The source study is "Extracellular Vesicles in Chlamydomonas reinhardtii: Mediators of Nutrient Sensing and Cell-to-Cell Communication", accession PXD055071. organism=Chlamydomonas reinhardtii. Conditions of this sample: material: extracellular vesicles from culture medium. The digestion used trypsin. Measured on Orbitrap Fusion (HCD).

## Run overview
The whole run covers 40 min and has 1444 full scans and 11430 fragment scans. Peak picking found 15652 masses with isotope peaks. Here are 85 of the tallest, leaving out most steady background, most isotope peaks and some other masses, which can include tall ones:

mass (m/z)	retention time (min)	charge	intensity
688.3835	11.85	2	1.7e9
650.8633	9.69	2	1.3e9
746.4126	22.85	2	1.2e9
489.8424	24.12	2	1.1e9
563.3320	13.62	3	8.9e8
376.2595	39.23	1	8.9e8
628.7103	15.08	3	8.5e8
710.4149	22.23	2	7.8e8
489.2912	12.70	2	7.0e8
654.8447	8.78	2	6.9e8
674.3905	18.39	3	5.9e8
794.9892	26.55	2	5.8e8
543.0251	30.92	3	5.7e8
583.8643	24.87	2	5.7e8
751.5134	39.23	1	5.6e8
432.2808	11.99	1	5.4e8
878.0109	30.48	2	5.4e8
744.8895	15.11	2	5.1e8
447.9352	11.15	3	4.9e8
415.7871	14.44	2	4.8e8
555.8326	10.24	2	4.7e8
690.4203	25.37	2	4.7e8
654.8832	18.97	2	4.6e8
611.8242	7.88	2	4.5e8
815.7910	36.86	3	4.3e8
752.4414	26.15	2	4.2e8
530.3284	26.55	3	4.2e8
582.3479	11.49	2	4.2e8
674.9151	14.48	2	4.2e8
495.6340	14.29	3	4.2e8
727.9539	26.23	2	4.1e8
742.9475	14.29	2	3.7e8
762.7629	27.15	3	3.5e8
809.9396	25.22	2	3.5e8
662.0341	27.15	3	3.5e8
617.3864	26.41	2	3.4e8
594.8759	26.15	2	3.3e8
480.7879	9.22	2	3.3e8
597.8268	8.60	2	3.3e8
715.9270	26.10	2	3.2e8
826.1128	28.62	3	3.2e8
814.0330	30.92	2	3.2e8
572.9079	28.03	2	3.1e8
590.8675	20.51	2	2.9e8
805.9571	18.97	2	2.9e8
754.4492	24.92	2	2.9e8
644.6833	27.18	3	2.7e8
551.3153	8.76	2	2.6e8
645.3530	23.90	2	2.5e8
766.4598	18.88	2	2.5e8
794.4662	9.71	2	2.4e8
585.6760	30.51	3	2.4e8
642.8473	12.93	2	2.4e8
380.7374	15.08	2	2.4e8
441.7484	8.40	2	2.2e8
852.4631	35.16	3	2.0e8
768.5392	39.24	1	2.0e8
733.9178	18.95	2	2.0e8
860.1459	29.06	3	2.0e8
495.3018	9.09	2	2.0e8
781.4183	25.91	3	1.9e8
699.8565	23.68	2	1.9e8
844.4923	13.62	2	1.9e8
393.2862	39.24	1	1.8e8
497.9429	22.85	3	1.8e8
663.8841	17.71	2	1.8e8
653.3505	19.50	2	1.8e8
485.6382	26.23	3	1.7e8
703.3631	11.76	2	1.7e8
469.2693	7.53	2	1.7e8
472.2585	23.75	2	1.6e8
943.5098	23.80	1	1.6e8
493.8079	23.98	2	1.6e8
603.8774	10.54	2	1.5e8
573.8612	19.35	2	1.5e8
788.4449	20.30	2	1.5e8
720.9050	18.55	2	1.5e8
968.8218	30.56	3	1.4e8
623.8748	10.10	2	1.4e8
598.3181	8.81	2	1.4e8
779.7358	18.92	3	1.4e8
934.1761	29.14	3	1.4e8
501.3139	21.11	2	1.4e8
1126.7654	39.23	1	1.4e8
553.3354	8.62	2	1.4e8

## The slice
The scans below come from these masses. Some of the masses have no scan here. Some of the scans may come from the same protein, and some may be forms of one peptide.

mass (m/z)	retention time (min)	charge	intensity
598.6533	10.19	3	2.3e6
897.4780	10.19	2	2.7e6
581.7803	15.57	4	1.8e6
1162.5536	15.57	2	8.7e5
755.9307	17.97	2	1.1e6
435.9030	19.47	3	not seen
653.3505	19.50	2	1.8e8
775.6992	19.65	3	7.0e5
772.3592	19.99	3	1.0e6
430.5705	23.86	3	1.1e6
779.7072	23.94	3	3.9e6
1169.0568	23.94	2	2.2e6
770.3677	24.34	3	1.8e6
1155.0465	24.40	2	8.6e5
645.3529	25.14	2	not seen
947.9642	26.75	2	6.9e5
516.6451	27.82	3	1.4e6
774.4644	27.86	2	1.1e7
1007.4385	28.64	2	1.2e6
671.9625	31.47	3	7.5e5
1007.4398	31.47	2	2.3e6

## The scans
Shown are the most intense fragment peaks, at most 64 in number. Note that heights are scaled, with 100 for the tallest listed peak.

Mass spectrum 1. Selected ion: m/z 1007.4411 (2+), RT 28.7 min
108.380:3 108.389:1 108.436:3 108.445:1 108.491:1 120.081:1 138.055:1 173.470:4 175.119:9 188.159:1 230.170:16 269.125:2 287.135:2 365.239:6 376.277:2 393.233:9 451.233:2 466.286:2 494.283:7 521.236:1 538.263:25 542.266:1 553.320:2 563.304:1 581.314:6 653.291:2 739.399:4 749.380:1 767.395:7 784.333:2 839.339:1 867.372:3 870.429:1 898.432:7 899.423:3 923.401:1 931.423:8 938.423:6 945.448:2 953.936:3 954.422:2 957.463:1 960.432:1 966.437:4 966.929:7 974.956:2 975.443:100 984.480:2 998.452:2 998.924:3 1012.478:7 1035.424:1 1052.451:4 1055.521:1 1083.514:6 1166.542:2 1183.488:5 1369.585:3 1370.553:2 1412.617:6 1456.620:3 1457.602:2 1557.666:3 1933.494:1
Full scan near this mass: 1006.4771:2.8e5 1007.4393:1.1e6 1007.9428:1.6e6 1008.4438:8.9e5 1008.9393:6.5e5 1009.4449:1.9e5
Rank 1: [+229.1629]-YTSWMNAM[+15.9949]MDSFER (0.95)
Protein: Cell wall glycoprotein GP2 (gp2, A1KR25)
Assignments: y1 175.119, y3 451.233, y4 538.263, y5 653.291, y6 784.333, b1 393.233, b2 494.283, b3 581.314, b4 767.395, b5 898.432, b6 1012.478, b7 1083.514, y2-NH3 287.135, y4-NH3 521.236, y7-CH4SO 867.372, y9-CH4SO 1052.451, y10-CH4SO 1183.488, b3-H2O 563.304, b4-H2O 749.380, b10-CH4SO 1412.617, a1 365.239, a2 466.286, a3 553.320, a4 739.399, a6 984.480, a7 1055.521, precursor-CH4SO²⁺ 975.443, precursor-NH3²⁺ 998.924, F immonium 120.081, intact tag 230.170

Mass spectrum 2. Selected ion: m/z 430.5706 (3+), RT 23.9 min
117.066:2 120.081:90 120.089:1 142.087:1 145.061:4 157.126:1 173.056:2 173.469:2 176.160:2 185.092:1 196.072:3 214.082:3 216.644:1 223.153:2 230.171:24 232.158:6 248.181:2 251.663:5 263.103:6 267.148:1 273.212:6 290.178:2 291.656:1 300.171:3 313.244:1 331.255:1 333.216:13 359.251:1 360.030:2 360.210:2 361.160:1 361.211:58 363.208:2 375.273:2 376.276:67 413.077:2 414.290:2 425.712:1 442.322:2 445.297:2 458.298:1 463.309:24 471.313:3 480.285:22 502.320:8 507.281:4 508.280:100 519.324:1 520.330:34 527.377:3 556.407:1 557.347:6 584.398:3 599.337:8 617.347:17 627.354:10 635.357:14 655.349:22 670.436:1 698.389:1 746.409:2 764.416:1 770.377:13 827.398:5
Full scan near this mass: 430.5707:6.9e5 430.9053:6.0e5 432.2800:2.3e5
Rank 1: [+229.1629]-MFFDGSK[+229.1629] (0.99)
Protein: Cell wall glycoprotein GP2 (gp2, A1KR25)
Assignments: y1 376.276, y2 463.309, y2²⁺ 232.158, y3 520.330, y4 635.357, b1 361.211, b2 508.280, b3 655.349, b4 770.377, b5 827.398, y1-NH3 359.251, y2-H2O 445.297, y2-H2O²⁺ 223.153, y3-H2O 502.320, y3-H2O²⁺ 251.663, y4-H2O 617.347, y5-H2O 764.416, a1 333.216, a2 480.285, a3 627.354, int GS-CO 117.066, int GS 145.061, int DG 173.056, int FD 263.103, F immonium 120.081, intact tag 230.171

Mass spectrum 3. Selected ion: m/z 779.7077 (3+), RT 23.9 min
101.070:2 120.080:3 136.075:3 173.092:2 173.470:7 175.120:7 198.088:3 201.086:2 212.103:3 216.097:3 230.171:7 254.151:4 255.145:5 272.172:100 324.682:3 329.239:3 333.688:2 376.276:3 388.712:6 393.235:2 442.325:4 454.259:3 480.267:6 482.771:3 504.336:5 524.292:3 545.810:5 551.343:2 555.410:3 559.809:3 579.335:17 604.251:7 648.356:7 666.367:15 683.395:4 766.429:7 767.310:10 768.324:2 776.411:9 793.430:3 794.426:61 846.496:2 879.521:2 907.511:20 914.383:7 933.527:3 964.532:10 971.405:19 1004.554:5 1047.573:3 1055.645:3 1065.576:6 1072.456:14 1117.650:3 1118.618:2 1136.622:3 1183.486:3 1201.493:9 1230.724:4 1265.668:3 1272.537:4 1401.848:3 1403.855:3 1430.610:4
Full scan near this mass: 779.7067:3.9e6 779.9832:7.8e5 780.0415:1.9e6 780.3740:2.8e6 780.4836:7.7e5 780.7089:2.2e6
Rank 1: [+229.1629]-YSVSQIGTAETGFYC[+57.0215]GDPR (0.99)
Protein: Cell wall glycoprotein GP2 (gp2, A1KR25)
Assignments: y1 175.120, y2 272.172, y5 604.251, y6 767.310, y7 914.383, y8 971.405, y9 1072.456, y10 1201.493, y11 1272.537, y13 1430.610, b1 393.235, b2 480.267, b3 579.335, b4 666.367, b5 794.426, b6 907.511, b7 964.532, b8 1065.576, b9 1136.622, b10 1265.668, y2-NH3 255.145, y10-H2O 1183.486, b4-H2O 648.356, b5-H2O 776.411, b8-H2O 1047.573, a3 551.343, a5 766.429, a6 879.521, int TA 173.092, int SQ-H2O 198.088, int AE 201.086, int SQ 216.097, Q immonium 101.070, F immonium 120.080, Y immonium 136.075, intact tag 230.171
Looks chimeric with: [+229.1629]-VLIASGGIDGAK[+229.1629], 2+, precursor 779.98. Ions: y1 376.276, b2 442.325, y3 504.336, b3 555.410, y8 933.527, y9 1004.554, y10 1117.650, y11 1230.724

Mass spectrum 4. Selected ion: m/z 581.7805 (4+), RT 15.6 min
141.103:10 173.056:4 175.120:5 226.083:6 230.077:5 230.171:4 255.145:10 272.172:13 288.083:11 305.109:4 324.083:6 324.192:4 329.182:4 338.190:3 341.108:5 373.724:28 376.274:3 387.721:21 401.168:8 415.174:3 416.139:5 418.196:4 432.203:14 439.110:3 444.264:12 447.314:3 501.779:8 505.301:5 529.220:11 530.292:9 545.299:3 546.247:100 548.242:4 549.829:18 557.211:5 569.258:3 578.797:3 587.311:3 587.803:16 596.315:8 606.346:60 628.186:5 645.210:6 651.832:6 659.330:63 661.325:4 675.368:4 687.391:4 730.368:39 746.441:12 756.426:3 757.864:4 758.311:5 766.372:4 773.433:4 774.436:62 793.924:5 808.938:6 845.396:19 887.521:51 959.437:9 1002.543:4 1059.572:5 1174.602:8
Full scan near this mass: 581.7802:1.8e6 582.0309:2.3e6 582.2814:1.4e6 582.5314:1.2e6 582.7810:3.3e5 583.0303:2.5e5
Rank 1: [+229.1629]-FQM[+15.9949]SVINGDQNDAINC[+57.0215]PR (0.99)
Protein: Cell wall glycoprotein GP2 (gp2, A1KR25)
Assignments: y1 175.120, y2 272.172, y3 432.203, y4 546.247, y5 659.330, y6 730.368, y7 845.396, y8 959.437, b2 505.301, y2-NH3 255.145, y3-NH3 415.174, y4-NH3 529.220, b4-CH4SO 675.368, b5-CH4SO 774.436, b6-CH4SO 887.521, intact tag 230.171

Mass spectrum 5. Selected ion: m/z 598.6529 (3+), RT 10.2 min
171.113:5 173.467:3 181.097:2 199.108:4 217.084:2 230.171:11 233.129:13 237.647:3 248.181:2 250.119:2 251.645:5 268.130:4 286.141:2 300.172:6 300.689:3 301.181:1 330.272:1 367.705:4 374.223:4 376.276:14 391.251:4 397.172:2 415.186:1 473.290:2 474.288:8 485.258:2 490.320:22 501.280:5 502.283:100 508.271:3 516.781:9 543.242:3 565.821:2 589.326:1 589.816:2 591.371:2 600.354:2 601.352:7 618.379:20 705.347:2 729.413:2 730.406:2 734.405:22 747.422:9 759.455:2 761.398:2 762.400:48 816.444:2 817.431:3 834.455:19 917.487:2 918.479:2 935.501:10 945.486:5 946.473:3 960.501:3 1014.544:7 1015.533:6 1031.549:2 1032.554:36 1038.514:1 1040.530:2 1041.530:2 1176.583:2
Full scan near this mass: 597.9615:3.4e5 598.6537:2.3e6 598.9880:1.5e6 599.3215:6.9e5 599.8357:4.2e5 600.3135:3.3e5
Rank 1: [+229.1629]-SGQPYPTSEQNK[+229.1629] (0.99)
Protein: Cell wall glycoprotein GP2 (gp2, A1KR25)
Assignments: y1 376.276, y2 490.320, y3 618.379, y4 747.422, y5 834.455, y6 935.501, y7 1032.554, y7²⁺ 516.781, b2 374.223, b3 502.283, b5 762.400, b7 960.501, b9 1176.583, y2-NH3 473.290, y3-NH3 601.352, y3-NH3²⁺ 301.181, y4-H2O 729.413, y5-H2O 816.444, y5-NH3 817.431, y6-H2O 917.487, y6-NH3 918.479, y7-H2O 1014.544, y7-NH3 1015.533, y7-NH3²⁺ 508.271, b3-NH3 485.258, a3 474.288, a5 734.405, int PT-CO 171.113, int PT-H2O 181.097, int PT 199.108, int SE 217.084, int PTS-H2O 268.130, int PTS 286.141, int PTSE 415.186, int PTSEQ 543.242, intact tag 230.171

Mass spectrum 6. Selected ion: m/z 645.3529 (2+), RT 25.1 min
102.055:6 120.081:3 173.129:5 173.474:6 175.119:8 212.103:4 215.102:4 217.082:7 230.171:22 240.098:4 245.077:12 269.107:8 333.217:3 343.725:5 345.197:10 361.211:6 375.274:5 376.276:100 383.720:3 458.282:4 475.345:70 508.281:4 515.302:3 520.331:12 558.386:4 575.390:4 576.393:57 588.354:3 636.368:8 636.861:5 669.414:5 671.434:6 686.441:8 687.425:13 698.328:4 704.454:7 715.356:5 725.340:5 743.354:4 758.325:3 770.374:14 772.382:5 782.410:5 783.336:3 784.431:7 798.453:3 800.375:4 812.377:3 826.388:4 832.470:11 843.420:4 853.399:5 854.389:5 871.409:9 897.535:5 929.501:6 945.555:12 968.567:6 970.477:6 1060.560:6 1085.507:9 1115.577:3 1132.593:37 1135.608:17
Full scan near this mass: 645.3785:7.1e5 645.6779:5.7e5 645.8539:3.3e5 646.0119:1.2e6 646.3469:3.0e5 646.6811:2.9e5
The same neutral mass as scan 2, in a different charge state. Recurring here: scan 2's b1, b2, b4, y1 and y3.
Rank 1: [+229.1629]-MFFDGSK[+229.1629] (0.85)
Protein: Cell wall glycoprotein GP2 (gp2, A1KR25)
Assignments: y1 376.276, y3 520.331, y6 929.501, b1 361.211, b2 508.281, b4 770.374, a1 333.217, F immonium 120.081, intact tag 230.171

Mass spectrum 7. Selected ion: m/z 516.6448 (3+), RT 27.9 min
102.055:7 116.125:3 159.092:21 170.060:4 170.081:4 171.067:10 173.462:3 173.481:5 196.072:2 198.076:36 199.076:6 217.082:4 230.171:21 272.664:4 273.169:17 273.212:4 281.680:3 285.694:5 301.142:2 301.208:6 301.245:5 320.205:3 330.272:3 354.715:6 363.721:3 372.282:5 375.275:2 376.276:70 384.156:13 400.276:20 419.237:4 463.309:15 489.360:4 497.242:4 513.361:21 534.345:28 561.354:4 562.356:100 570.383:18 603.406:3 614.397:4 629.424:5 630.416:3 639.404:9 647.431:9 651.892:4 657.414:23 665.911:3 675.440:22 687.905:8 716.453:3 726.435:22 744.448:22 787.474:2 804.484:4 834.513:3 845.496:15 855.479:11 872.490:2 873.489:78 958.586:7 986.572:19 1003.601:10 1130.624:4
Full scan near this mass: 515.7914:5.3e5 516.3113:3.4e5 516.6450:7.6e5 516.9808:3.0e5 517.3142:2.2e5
Rank 1: [+229.1629]-AVLGSSELWK[+229.1629] (0.99)
Protein: Cell wall glycoprotein GP2 (gp2, A1KR25)
Assignments: y1 376.276, y2 562.356, y2²⁺ 281.680, y3 675.440, y4 804.484, b1 301.208, b2 400.276, b3 513.361, b4 570.383, b5 657.414, b6 744.448, b7 873.489, b8 986.572, y2-NH3²⁺ 273.169, b5-H2O 639.404, b6-H2O 726.435, b7-H2O 855.479, a1 273.212, a2 372.282, a5 629.424, a6 716.453, a7 845.496, int SE 217.082, E immonium 102.055, W immonium 159.092, intact tag 230.171

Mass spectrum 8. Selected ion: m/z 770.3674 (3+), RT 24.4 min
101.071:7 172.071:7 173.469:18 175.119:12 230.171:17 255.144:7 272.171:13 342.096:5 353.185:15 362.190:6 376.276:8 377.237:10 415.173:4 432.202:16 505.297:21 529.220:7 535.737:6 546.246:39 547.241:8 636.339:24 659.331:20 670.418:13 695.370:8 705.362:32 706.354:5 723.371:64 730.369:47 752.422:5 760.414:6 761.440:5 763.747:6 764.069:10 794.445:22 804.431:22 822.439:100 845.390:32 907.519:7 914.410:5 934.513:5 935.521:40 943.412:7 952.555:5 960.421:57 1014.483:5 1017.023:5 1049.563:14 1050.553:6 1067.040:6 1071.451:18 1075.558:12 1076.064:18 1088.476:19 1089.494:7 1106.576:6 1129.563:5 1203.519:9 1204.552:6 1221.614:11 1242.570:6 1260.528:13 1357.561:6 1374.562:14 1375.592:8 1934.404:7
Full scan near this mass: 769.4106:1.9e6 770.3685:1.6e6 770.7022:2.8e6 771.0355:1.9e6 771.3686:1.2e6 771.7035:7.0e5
Against scan 4, the neutral mass is about 15.01 Da lighter. Recurring here: scan 4's b2, y1, y2, y3, y4, y5, y6 and y7.
Rank 1: [+229.1629]-FQMSVINGDQN[+0.9840]DAINC[+57.0215]PR (0.99)
Protein: Cell wall glycoprotein GP2 (gp2, A1KR25)
Assignments: y1 175.119, y2 272.171, y3 432.202, y4 546.246, y5 659.331, y6 730.369, y7 845.390, y8 960.421, y9 1088.476, y11 1260.528, y12 1374.562, b1 377.237, b2 505.297, b3 636.339, b4 723.371, b5 822.439, b6 935.521, b7 1049.563, b8 1106.576, b9 1221.614, y2-NH3 255.144, y3-NH3 415.173, y4-NH3 529.220, y9-NH3 1071.451, y9-H2O²⁺ 535.737, b4-H2O 705.362, b5-H2O 804.431, a4 695.370, a5 794.445, int NG 172.071, Q immonium 101.071, intact tag 230.171

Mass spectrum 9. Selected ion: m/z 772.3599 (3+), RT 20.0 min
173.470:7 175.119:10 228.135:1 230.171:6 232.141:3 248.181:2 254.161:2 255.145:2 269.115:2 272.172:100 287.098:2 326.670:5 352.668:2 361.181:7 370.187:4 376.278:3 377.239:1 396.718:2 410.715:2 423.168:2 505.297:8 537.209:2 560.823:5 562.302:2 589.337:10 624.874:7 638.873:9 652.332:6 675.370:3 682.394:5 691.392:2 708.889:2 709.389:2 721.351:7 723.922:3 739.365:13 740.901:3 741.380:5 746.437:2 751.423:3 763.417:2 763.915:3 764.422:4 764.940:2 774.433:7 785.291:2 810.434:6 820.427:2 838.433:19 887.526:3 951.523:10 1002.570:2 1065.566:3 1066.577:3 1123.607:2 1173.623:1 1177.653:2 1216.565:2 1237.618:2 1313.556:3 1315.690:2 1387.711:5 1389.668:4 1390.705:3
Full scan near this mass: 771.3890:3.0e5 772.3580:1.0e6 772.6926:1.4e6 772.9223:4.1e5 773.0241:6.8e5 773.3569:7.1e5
Compared with scan 4, the neutral mass is about 9.04 Da lighter. Shared peaks include scan 4's b2, y1 and y2. Moved by the same mass: that scan's y3 to 423.168, y4 to 537.209.
Rank 1: [+229.1629]-FQM[+15.9949]SVINGDQNDAINC[+47.9847]PR (0.90)
Protein: Cell wall glycoprotein GP2 (gp2, A1KR25)
Assignments: y1 175.119, y2 272.172, y3 423.168, y4 537.209, b1 377.239, b2 505.297, b3 652.332, b4 739.365, b5 838.433, b6 951.523, b7 1065.566, b9 1237.618, y2-H2O 254.161, y2-NH3 255.145, b4-CH4SO 675.370, b4-H2O 721.351, b5-CH4SO 774.433, b5-H2O 820.427, a5 810.434, int IN 228.135, int NGD 287.098, intact tag 230.171, b7+i 1066.577

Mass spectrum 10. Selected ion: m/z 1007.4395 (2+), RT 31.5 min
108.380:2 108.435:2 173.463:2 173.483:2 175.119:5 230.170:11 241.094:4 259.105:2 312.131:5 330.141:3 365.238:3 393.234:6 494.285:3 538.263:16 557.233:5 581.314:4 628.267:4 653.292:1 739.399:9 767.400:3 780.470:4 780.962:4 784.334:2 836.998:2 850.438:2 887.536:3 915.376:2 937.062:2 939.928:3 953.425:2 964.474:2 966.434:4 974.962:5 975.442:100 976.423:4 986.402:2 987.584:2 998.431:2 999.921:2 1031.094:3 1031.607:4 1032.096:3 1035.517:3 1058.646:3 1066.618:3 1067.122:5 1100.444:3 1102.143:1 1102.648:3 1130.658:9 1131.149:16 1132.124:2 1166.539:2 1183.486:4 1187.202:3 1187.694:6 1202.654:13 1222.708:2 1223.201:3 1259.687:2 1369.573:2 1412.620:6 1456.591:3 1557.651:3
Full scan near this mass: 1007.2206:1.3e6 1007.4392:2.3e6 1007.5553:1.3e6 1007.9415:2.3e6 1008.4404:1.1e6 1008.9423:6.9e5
The same precursor as scan 1, but 3 min later. A modification may sit on another residue here, which would move the fragments between the two sites. Recurring here: scan 1's b1, b2, b3, b4, y1, y4, y5 and y6.
Rank 1: [+229.1629]-YTSWM[+15.9949]NAMMDSFER (0.99)
Protein: Cell wall glycoprotein GP2 (gp2, A1KR25)
Assignments: y1 175.119, y4 538.263, y5 653.292, y6 784.334, y7 915.376, y8 986.402, y9 1100.444, b1 393.234, b2 494.285, b3 581.314, b4 767.400, y10-CH4SO 1183.486, y11-CH4SO 1369.573, y13-CH4SO 1557.651, b6-CH4SO 964.474, b7-CH4SO 1035.517, b10-CH4SO 1412.620, a1 365.238, a4 739.399, precursor-CH4SO²⁺ 975.442, precursor-H2O²⁺ 998.431, intact tag 230.170

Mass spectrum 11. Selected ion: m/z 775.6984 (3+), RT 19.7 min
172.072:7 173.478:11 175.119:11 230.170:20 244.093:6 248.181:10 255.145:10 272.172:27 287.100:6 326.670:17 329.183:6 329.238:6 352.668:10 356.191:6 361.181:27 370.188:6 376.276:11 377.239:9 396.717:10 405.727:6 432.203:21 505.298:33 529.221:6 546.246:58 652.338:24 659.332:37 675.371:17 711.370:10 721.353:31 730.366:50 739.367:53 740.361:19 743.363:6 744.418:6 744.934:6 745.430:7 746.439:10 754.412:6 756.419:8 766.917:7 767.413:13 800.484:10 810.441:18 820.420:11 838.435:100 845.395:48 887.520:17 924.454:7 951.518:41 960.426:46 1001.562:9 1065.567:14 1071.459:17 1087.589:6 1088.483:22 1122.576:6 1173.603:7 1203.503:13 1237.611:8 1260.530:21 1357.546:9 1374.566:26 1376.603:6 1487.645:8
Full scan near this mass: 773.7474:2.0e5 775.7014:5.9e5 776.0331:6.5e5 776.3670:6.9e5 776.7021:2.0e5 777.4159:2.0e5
Against scan 4, the neutral mass is about 0.98 Da heavier. Recurring here: that scan's b2, y1, y2, y3, y4, y5, y6 and y7. Shifted by that mass: scan 4's y8 to 960.426.
Rank 1: [+229.1629]-FQM[+15.9949]SVINGDQN[+0.9840]DAINC[+57.0215]PR (0.99)
Protein: Cell wall glycoprotein GP2 (gp2, A1KR25)
Assignments: y1 175.119, y2 272.172, y3 432.203, y4 546.246, y5 659.332, y6 730.366, y7 845.395, y8 960.426, y9 1088.483, y10 1203.503, y11 1260.530, y12 1374.566, y13 1487.645, b1 377.239, b2 505.298, b3 652.338, b4 739.367, b5 838.435, b6 951.518, b7 1065.567, b8 1122.576, b9 1237.611, y2-NH3 255.145, y4-NH3 529.221, y9-NH3 1071.459, y12-NH3 1357.546, b4-CH4SO 675.371, b4-H2O 721.353, b5-H2O 820.420, b6-CH4SO 887.520, b7-CH4SO 1001.562, a4 711.370, a5 810.441, int NG 172.072, int DQ 244.093, int NGD 287.100, intact tag 230.170

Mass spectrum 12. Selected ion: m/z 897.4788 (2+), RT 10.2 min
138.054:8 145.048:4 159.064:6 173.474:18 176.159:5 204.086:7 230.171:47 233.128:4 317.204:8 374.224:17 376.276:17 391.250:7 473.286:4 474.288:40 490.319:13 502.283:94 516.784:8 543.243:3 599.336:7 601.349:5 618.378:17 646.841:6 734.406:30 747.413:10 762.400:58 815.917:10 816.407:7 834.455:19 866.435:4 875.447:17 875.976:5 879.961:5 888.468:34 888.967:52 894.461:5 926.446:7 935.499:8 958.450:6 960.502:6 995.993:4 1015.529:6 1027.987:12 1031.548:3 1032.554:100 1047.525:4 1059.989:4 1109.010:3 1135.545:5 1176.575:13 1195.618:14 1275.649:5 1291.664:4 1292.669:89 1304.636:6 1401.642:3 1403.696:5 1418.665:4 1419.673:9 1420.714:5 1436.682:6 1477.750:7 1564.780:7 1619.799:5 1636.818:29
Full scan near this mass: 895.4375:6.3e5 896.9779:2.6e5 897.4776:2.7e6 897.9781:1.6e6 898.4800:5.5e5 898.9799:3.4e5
Same neutral mass as scan 5, in a different charge state and at about the same time. Shared peaks include scan 5's y1, y2, y3, y4, y5, y6, y7 and y7²⁺.
Rank 1: [+229.1629]-SGQPYPTSEQNK[+229.1629] (0.99)
Protein: Cell wall glycoprotein GP2 (gp2, A1KR25)
Assignments: y1 376.276, y2 490.319, y3 618.378, y4 747.413, y5 834.455, y6 935.499, y7 1032.554, y7²⁺ 516.784, y8 1195.618, y9 1292.669, y9²⁺ 646.841, y11 1477.750, b1 317.204, b2 374.224, b3 502.283, b4 599.336, b5 762.400, b7 960.502, b8 1047.525, b9 1176.575, b10 1304.636, b11 1418.665, y3-NH3 601.349, y7-NH3 1015.529, y9-NH3 1275.649, y10-NH3 1403.696, b11-NH3 1401.642, a3 474.288, a5 734.406, precursor-H2O²⁺ 888.468, precursor-NH3²⁺ 888.967, int PTSEQ 543.243, intact tag 230.171

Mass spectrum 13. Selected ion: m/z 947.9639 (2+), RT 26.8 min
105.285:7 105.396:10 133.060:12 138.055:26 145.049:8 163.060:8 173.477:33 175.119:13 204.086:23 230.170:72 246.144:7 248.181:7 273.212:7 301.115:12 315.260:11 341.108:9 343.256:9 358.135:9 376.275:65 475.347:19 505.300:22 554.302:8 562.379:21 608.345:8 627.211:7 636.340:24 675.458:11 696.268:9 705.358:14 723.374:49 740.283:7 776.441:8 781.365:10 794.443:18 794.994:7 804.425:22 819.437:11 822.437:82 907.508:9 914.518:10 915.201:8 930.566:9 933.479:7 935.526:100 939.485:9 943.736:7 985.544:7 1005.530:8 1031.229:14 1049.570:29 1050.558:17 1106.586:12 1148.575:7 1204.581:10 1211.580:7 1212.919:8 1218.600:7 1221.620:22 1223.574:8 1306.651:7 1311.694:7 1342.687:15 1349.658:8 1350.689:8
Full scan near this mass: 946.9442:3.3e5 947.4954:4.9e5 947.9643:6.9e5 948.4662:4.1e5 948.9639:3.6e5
Relative to scan 8, the neutral mass is about 414.17 Da lighter. The peaks in common include scan 8's b2, b3, b4, b5, b6, b7, b8 and b9.
Rank 1: [+229.1629]-FQMSVINGDQNDAIN (0.99)
Protein: Cell wall glycoprotein GP2 (gp2, A1KR25)
Assignments: y1 133.060, y2 246.144, b2 505.300, b3 636.340, b4 723.374, b5 822.437, b6 935.526, b7 1049.570, b8 1106.586, b9 1221.620, b10 1349.658, b4-H2O 705.358, b5-H2O 804.425, b9-NH3 1204.581, a3 608.345, a5 794.443, int GDQ 301.115, int DQN 358.135, intact tag 230.170

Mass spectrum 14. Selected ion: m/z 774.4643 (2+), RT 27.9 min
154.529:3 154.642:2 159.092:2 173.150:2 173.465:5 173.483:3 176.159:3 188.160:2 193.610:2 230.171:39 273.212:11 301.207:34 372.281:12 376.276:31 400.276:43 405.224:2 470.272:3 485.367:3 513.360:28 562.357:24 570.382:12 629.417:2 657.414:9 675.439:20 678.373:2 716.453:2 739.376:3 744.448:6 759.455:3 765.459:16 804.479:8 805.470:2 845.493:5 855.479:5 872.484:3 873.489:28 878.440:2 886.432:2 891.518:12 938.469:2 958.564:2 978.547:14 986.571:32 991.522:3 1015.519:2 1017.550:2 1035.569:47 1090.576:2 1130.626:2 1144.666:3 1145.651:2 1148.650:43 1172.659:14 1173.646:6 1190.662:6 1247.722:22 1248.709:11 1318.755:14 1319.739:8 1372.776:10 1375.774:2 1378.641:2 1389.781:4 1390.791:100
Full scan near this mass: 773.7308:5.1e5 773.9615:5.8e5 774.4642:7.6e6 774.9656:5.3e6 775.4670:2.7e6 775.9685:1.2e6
Same neutral mass as scan 7, at another charge and at about the same time. The peaks in common include that scan's b5, b6, b7, b8, y1, y2, y3 and y4.
Rank 1: [+229.1629]-AVLGSSELWK[+229.1629] (0.99)
Protein: Cell wall glycoprotein GP2 (gp2, A1KR25)
Assignments: y1 376.276, y2 562.357, y3 675.439, y4 804.479, y5 891.518, y6 978.547, y7 1035.569, y8 1148.650, y9 1247.722, b1 301.207, b2 400.276, b3 513.360, b4 570.382, b5 657.414, b6 744.448, b7 873.489, b8 986.571, b9 1172.659, y7-H2O 1017.550, b7-H2O 855.479, a1 273.212, a2 372.281, a3 485.367, a5 629.417, a6 716.453, a7 845.493, precursor-H2O²⁺ 765.459, W immonium 159.092, intact tag 230.171

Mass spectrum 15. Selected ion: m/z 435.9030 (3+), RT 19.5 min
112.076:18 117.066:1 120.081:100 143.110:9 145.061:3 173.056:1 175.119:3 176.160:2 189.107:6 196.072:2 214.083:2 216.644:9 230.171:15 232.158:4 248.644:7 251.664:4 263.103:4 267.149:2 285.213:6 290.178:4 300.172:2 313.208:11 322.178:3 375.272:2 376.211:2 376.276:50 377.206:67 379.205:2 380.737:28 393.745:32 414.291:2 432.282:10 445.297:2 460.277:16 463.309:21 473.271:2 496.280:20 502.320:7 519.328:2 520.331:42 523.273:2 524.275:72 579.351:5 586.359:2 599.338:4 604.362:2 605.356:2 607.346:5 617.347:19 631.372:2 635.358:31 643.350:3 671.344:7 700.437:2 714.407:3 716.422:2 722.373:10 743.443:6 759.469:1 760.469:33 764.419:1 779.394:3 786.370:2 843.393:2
Against scan 6, the neutral mass is about 16.00 Da heavier. The peaks in common include that scan's y1 and y3. Shifted by that mass: scan 6's b1 to 377.206, b2 to 524.275, b4 to 786.370.
Rank 1: [+229.1629]-M[+15.9949]FFDGSK[+229.1629] (0.99)
Protein: Cell wall glycoprotein GP2 (gp2, A1KR25)
Assignments: y1 376.276, y2 463.309, y2²⁺ 232.158, y3 520.331, y4 635.358, b1 377.206, b2 524.275, b3 671.344, b4 786.370, b5 843.393, y2-H2O 445.297, y3-H2O 502.320, y3-H2O²⁺ 251.664, y4-H2O 617.347, y5-H2O 764.419, b2-CH4SO 460.277, b3-CH4SO 607.346, b4-CH4SO 722.373, b5-CH4SO 779.394, a2 496.280, a3 643.350, int GS-CO 117.066, int GS 145.061, int DG 173.056, int FD 263.103, F immonium 120.081, intact tag 230.171

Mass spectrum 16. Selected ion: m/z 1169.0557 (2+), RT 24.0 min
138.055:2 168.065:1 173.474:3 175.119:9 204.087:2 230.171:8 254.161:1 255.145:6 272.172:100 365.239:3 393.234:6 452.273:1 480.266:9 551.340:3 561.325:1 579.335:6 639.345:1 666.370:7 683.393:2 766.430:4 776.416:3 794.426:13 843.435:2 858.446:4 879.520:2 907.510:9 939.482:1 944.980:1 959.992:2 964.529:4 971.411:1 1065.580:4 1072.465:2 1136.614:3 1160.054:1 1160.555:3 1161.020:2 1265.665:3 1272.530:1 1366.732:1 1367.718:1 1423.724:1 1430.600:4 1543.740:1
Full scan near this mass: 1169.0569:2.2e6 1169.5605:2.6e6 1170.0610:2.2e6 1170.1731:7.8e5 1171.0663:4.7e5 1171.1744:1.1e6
Same neutral mass as scan 3, at another charge and at about the same time. Shared peaks include that scan's b9, b10, y1, y2, y8, y9, y11 and y13.
Rank 1: [+229.1629]-YSVSQIGTAETGFYC[+57.0215]GDPR (0.99)
Protein: Cell wall glycoprotein GP2 (gp2, A1KR25)
Assignments: y1 175.119, y2 272.172, y8 971.411, y9 1072.465, y11 1272.530, y13 1430.600, b1 393.234, b2 480.266, b3 579.335, b4 666.370, b5 794.426, b6 907.510, b7 964.529, b8 1065.580, b9 1136.614, b10 1265.665, b12 1423.724, y2-H2O 254.161, y2-NH3 255.145, b3-H2O 561.325, b5-H2O 776.416, a1 365.239, a2 452.273, a3 551.340, a5 766.430, a6 879.520, precursor-H2O²⁺ 1160.054, precursor-NH3²⁺ 1160.555, intact tag 230.171

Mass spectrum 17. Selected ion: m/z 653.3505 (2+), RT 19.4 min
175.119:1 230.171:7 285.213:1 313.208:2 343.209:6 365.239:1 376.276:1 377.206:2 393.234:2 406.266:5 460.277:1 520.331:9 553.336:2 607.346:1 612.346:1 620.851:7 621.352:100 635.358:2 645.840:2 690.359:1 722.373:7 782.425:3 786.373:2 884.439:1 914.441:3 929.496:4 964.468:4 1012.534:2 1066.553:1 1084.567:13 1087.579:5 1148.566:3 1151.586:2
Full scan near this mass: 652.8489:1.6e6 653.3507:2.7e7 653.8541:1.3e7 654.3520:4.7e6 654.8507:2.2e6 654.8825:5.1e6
The same neutral mass as scan 15, in a different charge state and at about the same time. Recurring here: scan 15's b1, b4, y1, y3 and y4.
Rank 1: [+229.1629]-M[+15.9949]FFDGSK[+229.1629] (0.90)
Protein: Cell wall glycoprotein GP2 (gp2, A1KR25)
Assignments: y1 376.276, y3 520.331, y4 635.358, y5 782.425, y6 929.496, b1 377.206, b4 786.373, b2-CH4SO 460.277, b3-CH4SO 607.346, b4-CH4SO 722.373, precursor-CH4SO²⁺ 621.352, intact tag 230.171

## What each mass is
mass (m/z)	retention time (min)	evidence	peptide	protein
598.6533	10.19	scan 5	[+229.1629]-SGQPYPTSEQNK[+229.1629]	gp2
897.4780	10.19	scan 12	[+229.1629]-SGQPYPTSEQNK[+229.1629]	gp2
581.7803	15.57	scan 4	[+229.1629]-FQM[+15.9949]SVINGDQNDAINC[+57.0215]PR	gp2
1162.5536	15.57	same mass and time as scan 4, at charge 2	[+229.1629]-FQM[+15.9949]SVINGDQNDAINC[+57.0215]PR	gp2
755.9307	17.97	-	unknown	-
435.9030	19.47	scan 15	[+229.1629]-M[+15.9949]FFDGSK[+229.1629]	gp2
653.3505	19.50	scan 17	[+229.1629]-M[+15.9949]FFDGSK[+229.1629]	gp2
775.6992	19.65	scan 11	[+229.1629]-FQM[+15.9949]SVINGDQN[+0.9840]DAINC[+57.0215]PR	gp2
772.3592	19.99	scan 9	[+229.1629]-FQM[+15.9949]SVINGDQNDAINC[+47.9847]PR	gp2
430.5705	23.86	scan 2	[+229.1629]-MFFDGSK[+229.1629]	gp2
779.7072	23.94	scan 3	[+229.1629]-YSVSQIGTAETGFYC[+57.0215]GDPR	gp2
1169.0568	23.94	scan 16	[+229.1629]-YSVSQIGTAETGFYC[+57.0215]GDPR	gp2
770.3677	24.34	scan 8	[+229.1629]-FQMSVINGDQN[+0.9840]DAINC[+57.0215]PR	gp2
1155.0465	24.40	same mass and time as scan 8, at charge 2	[+229.1629]-FQMSVINGDQN[+0.9840]DAINC[+57.0215]PR	gp2
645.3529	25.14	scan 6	[+229.1629]-MFFDGSK[+229.1629]	gp2
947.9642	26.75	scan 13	[+229.1629]-FQMSVINGDQNDAIN	gp2
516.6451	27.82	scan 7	[+229.1629]-AVLGSSELWK[+229.1629]	gp2
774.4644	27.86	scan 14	[+229.1629]-AVLGSSELWK[+229.1629]	gp2
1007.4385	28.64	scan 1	[+229.1629]-YTSWMNAM[+15.9949]MDSFER	gp2
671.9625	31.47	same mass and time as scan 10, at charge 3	[+229.1629]-YTSWM[+15.9949]NAMMDSFER	gp2
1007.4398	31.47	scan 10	[+229.1629]-YTSWM[+15.9949]NAMMDSFER	gp2

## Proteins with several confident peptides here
- Scans 1, 2, 3, 4, 5, 6, 7, 8, 9, 10, 11, 12, 13, 14, 15, 16 and 17: 7 peptides of Cell wall glycoprotein GP2 (gp2, A1KR25). These scans cover residues 231-249, 412-418, 421-432, 443-452 and 823-854 of its 1226 residues.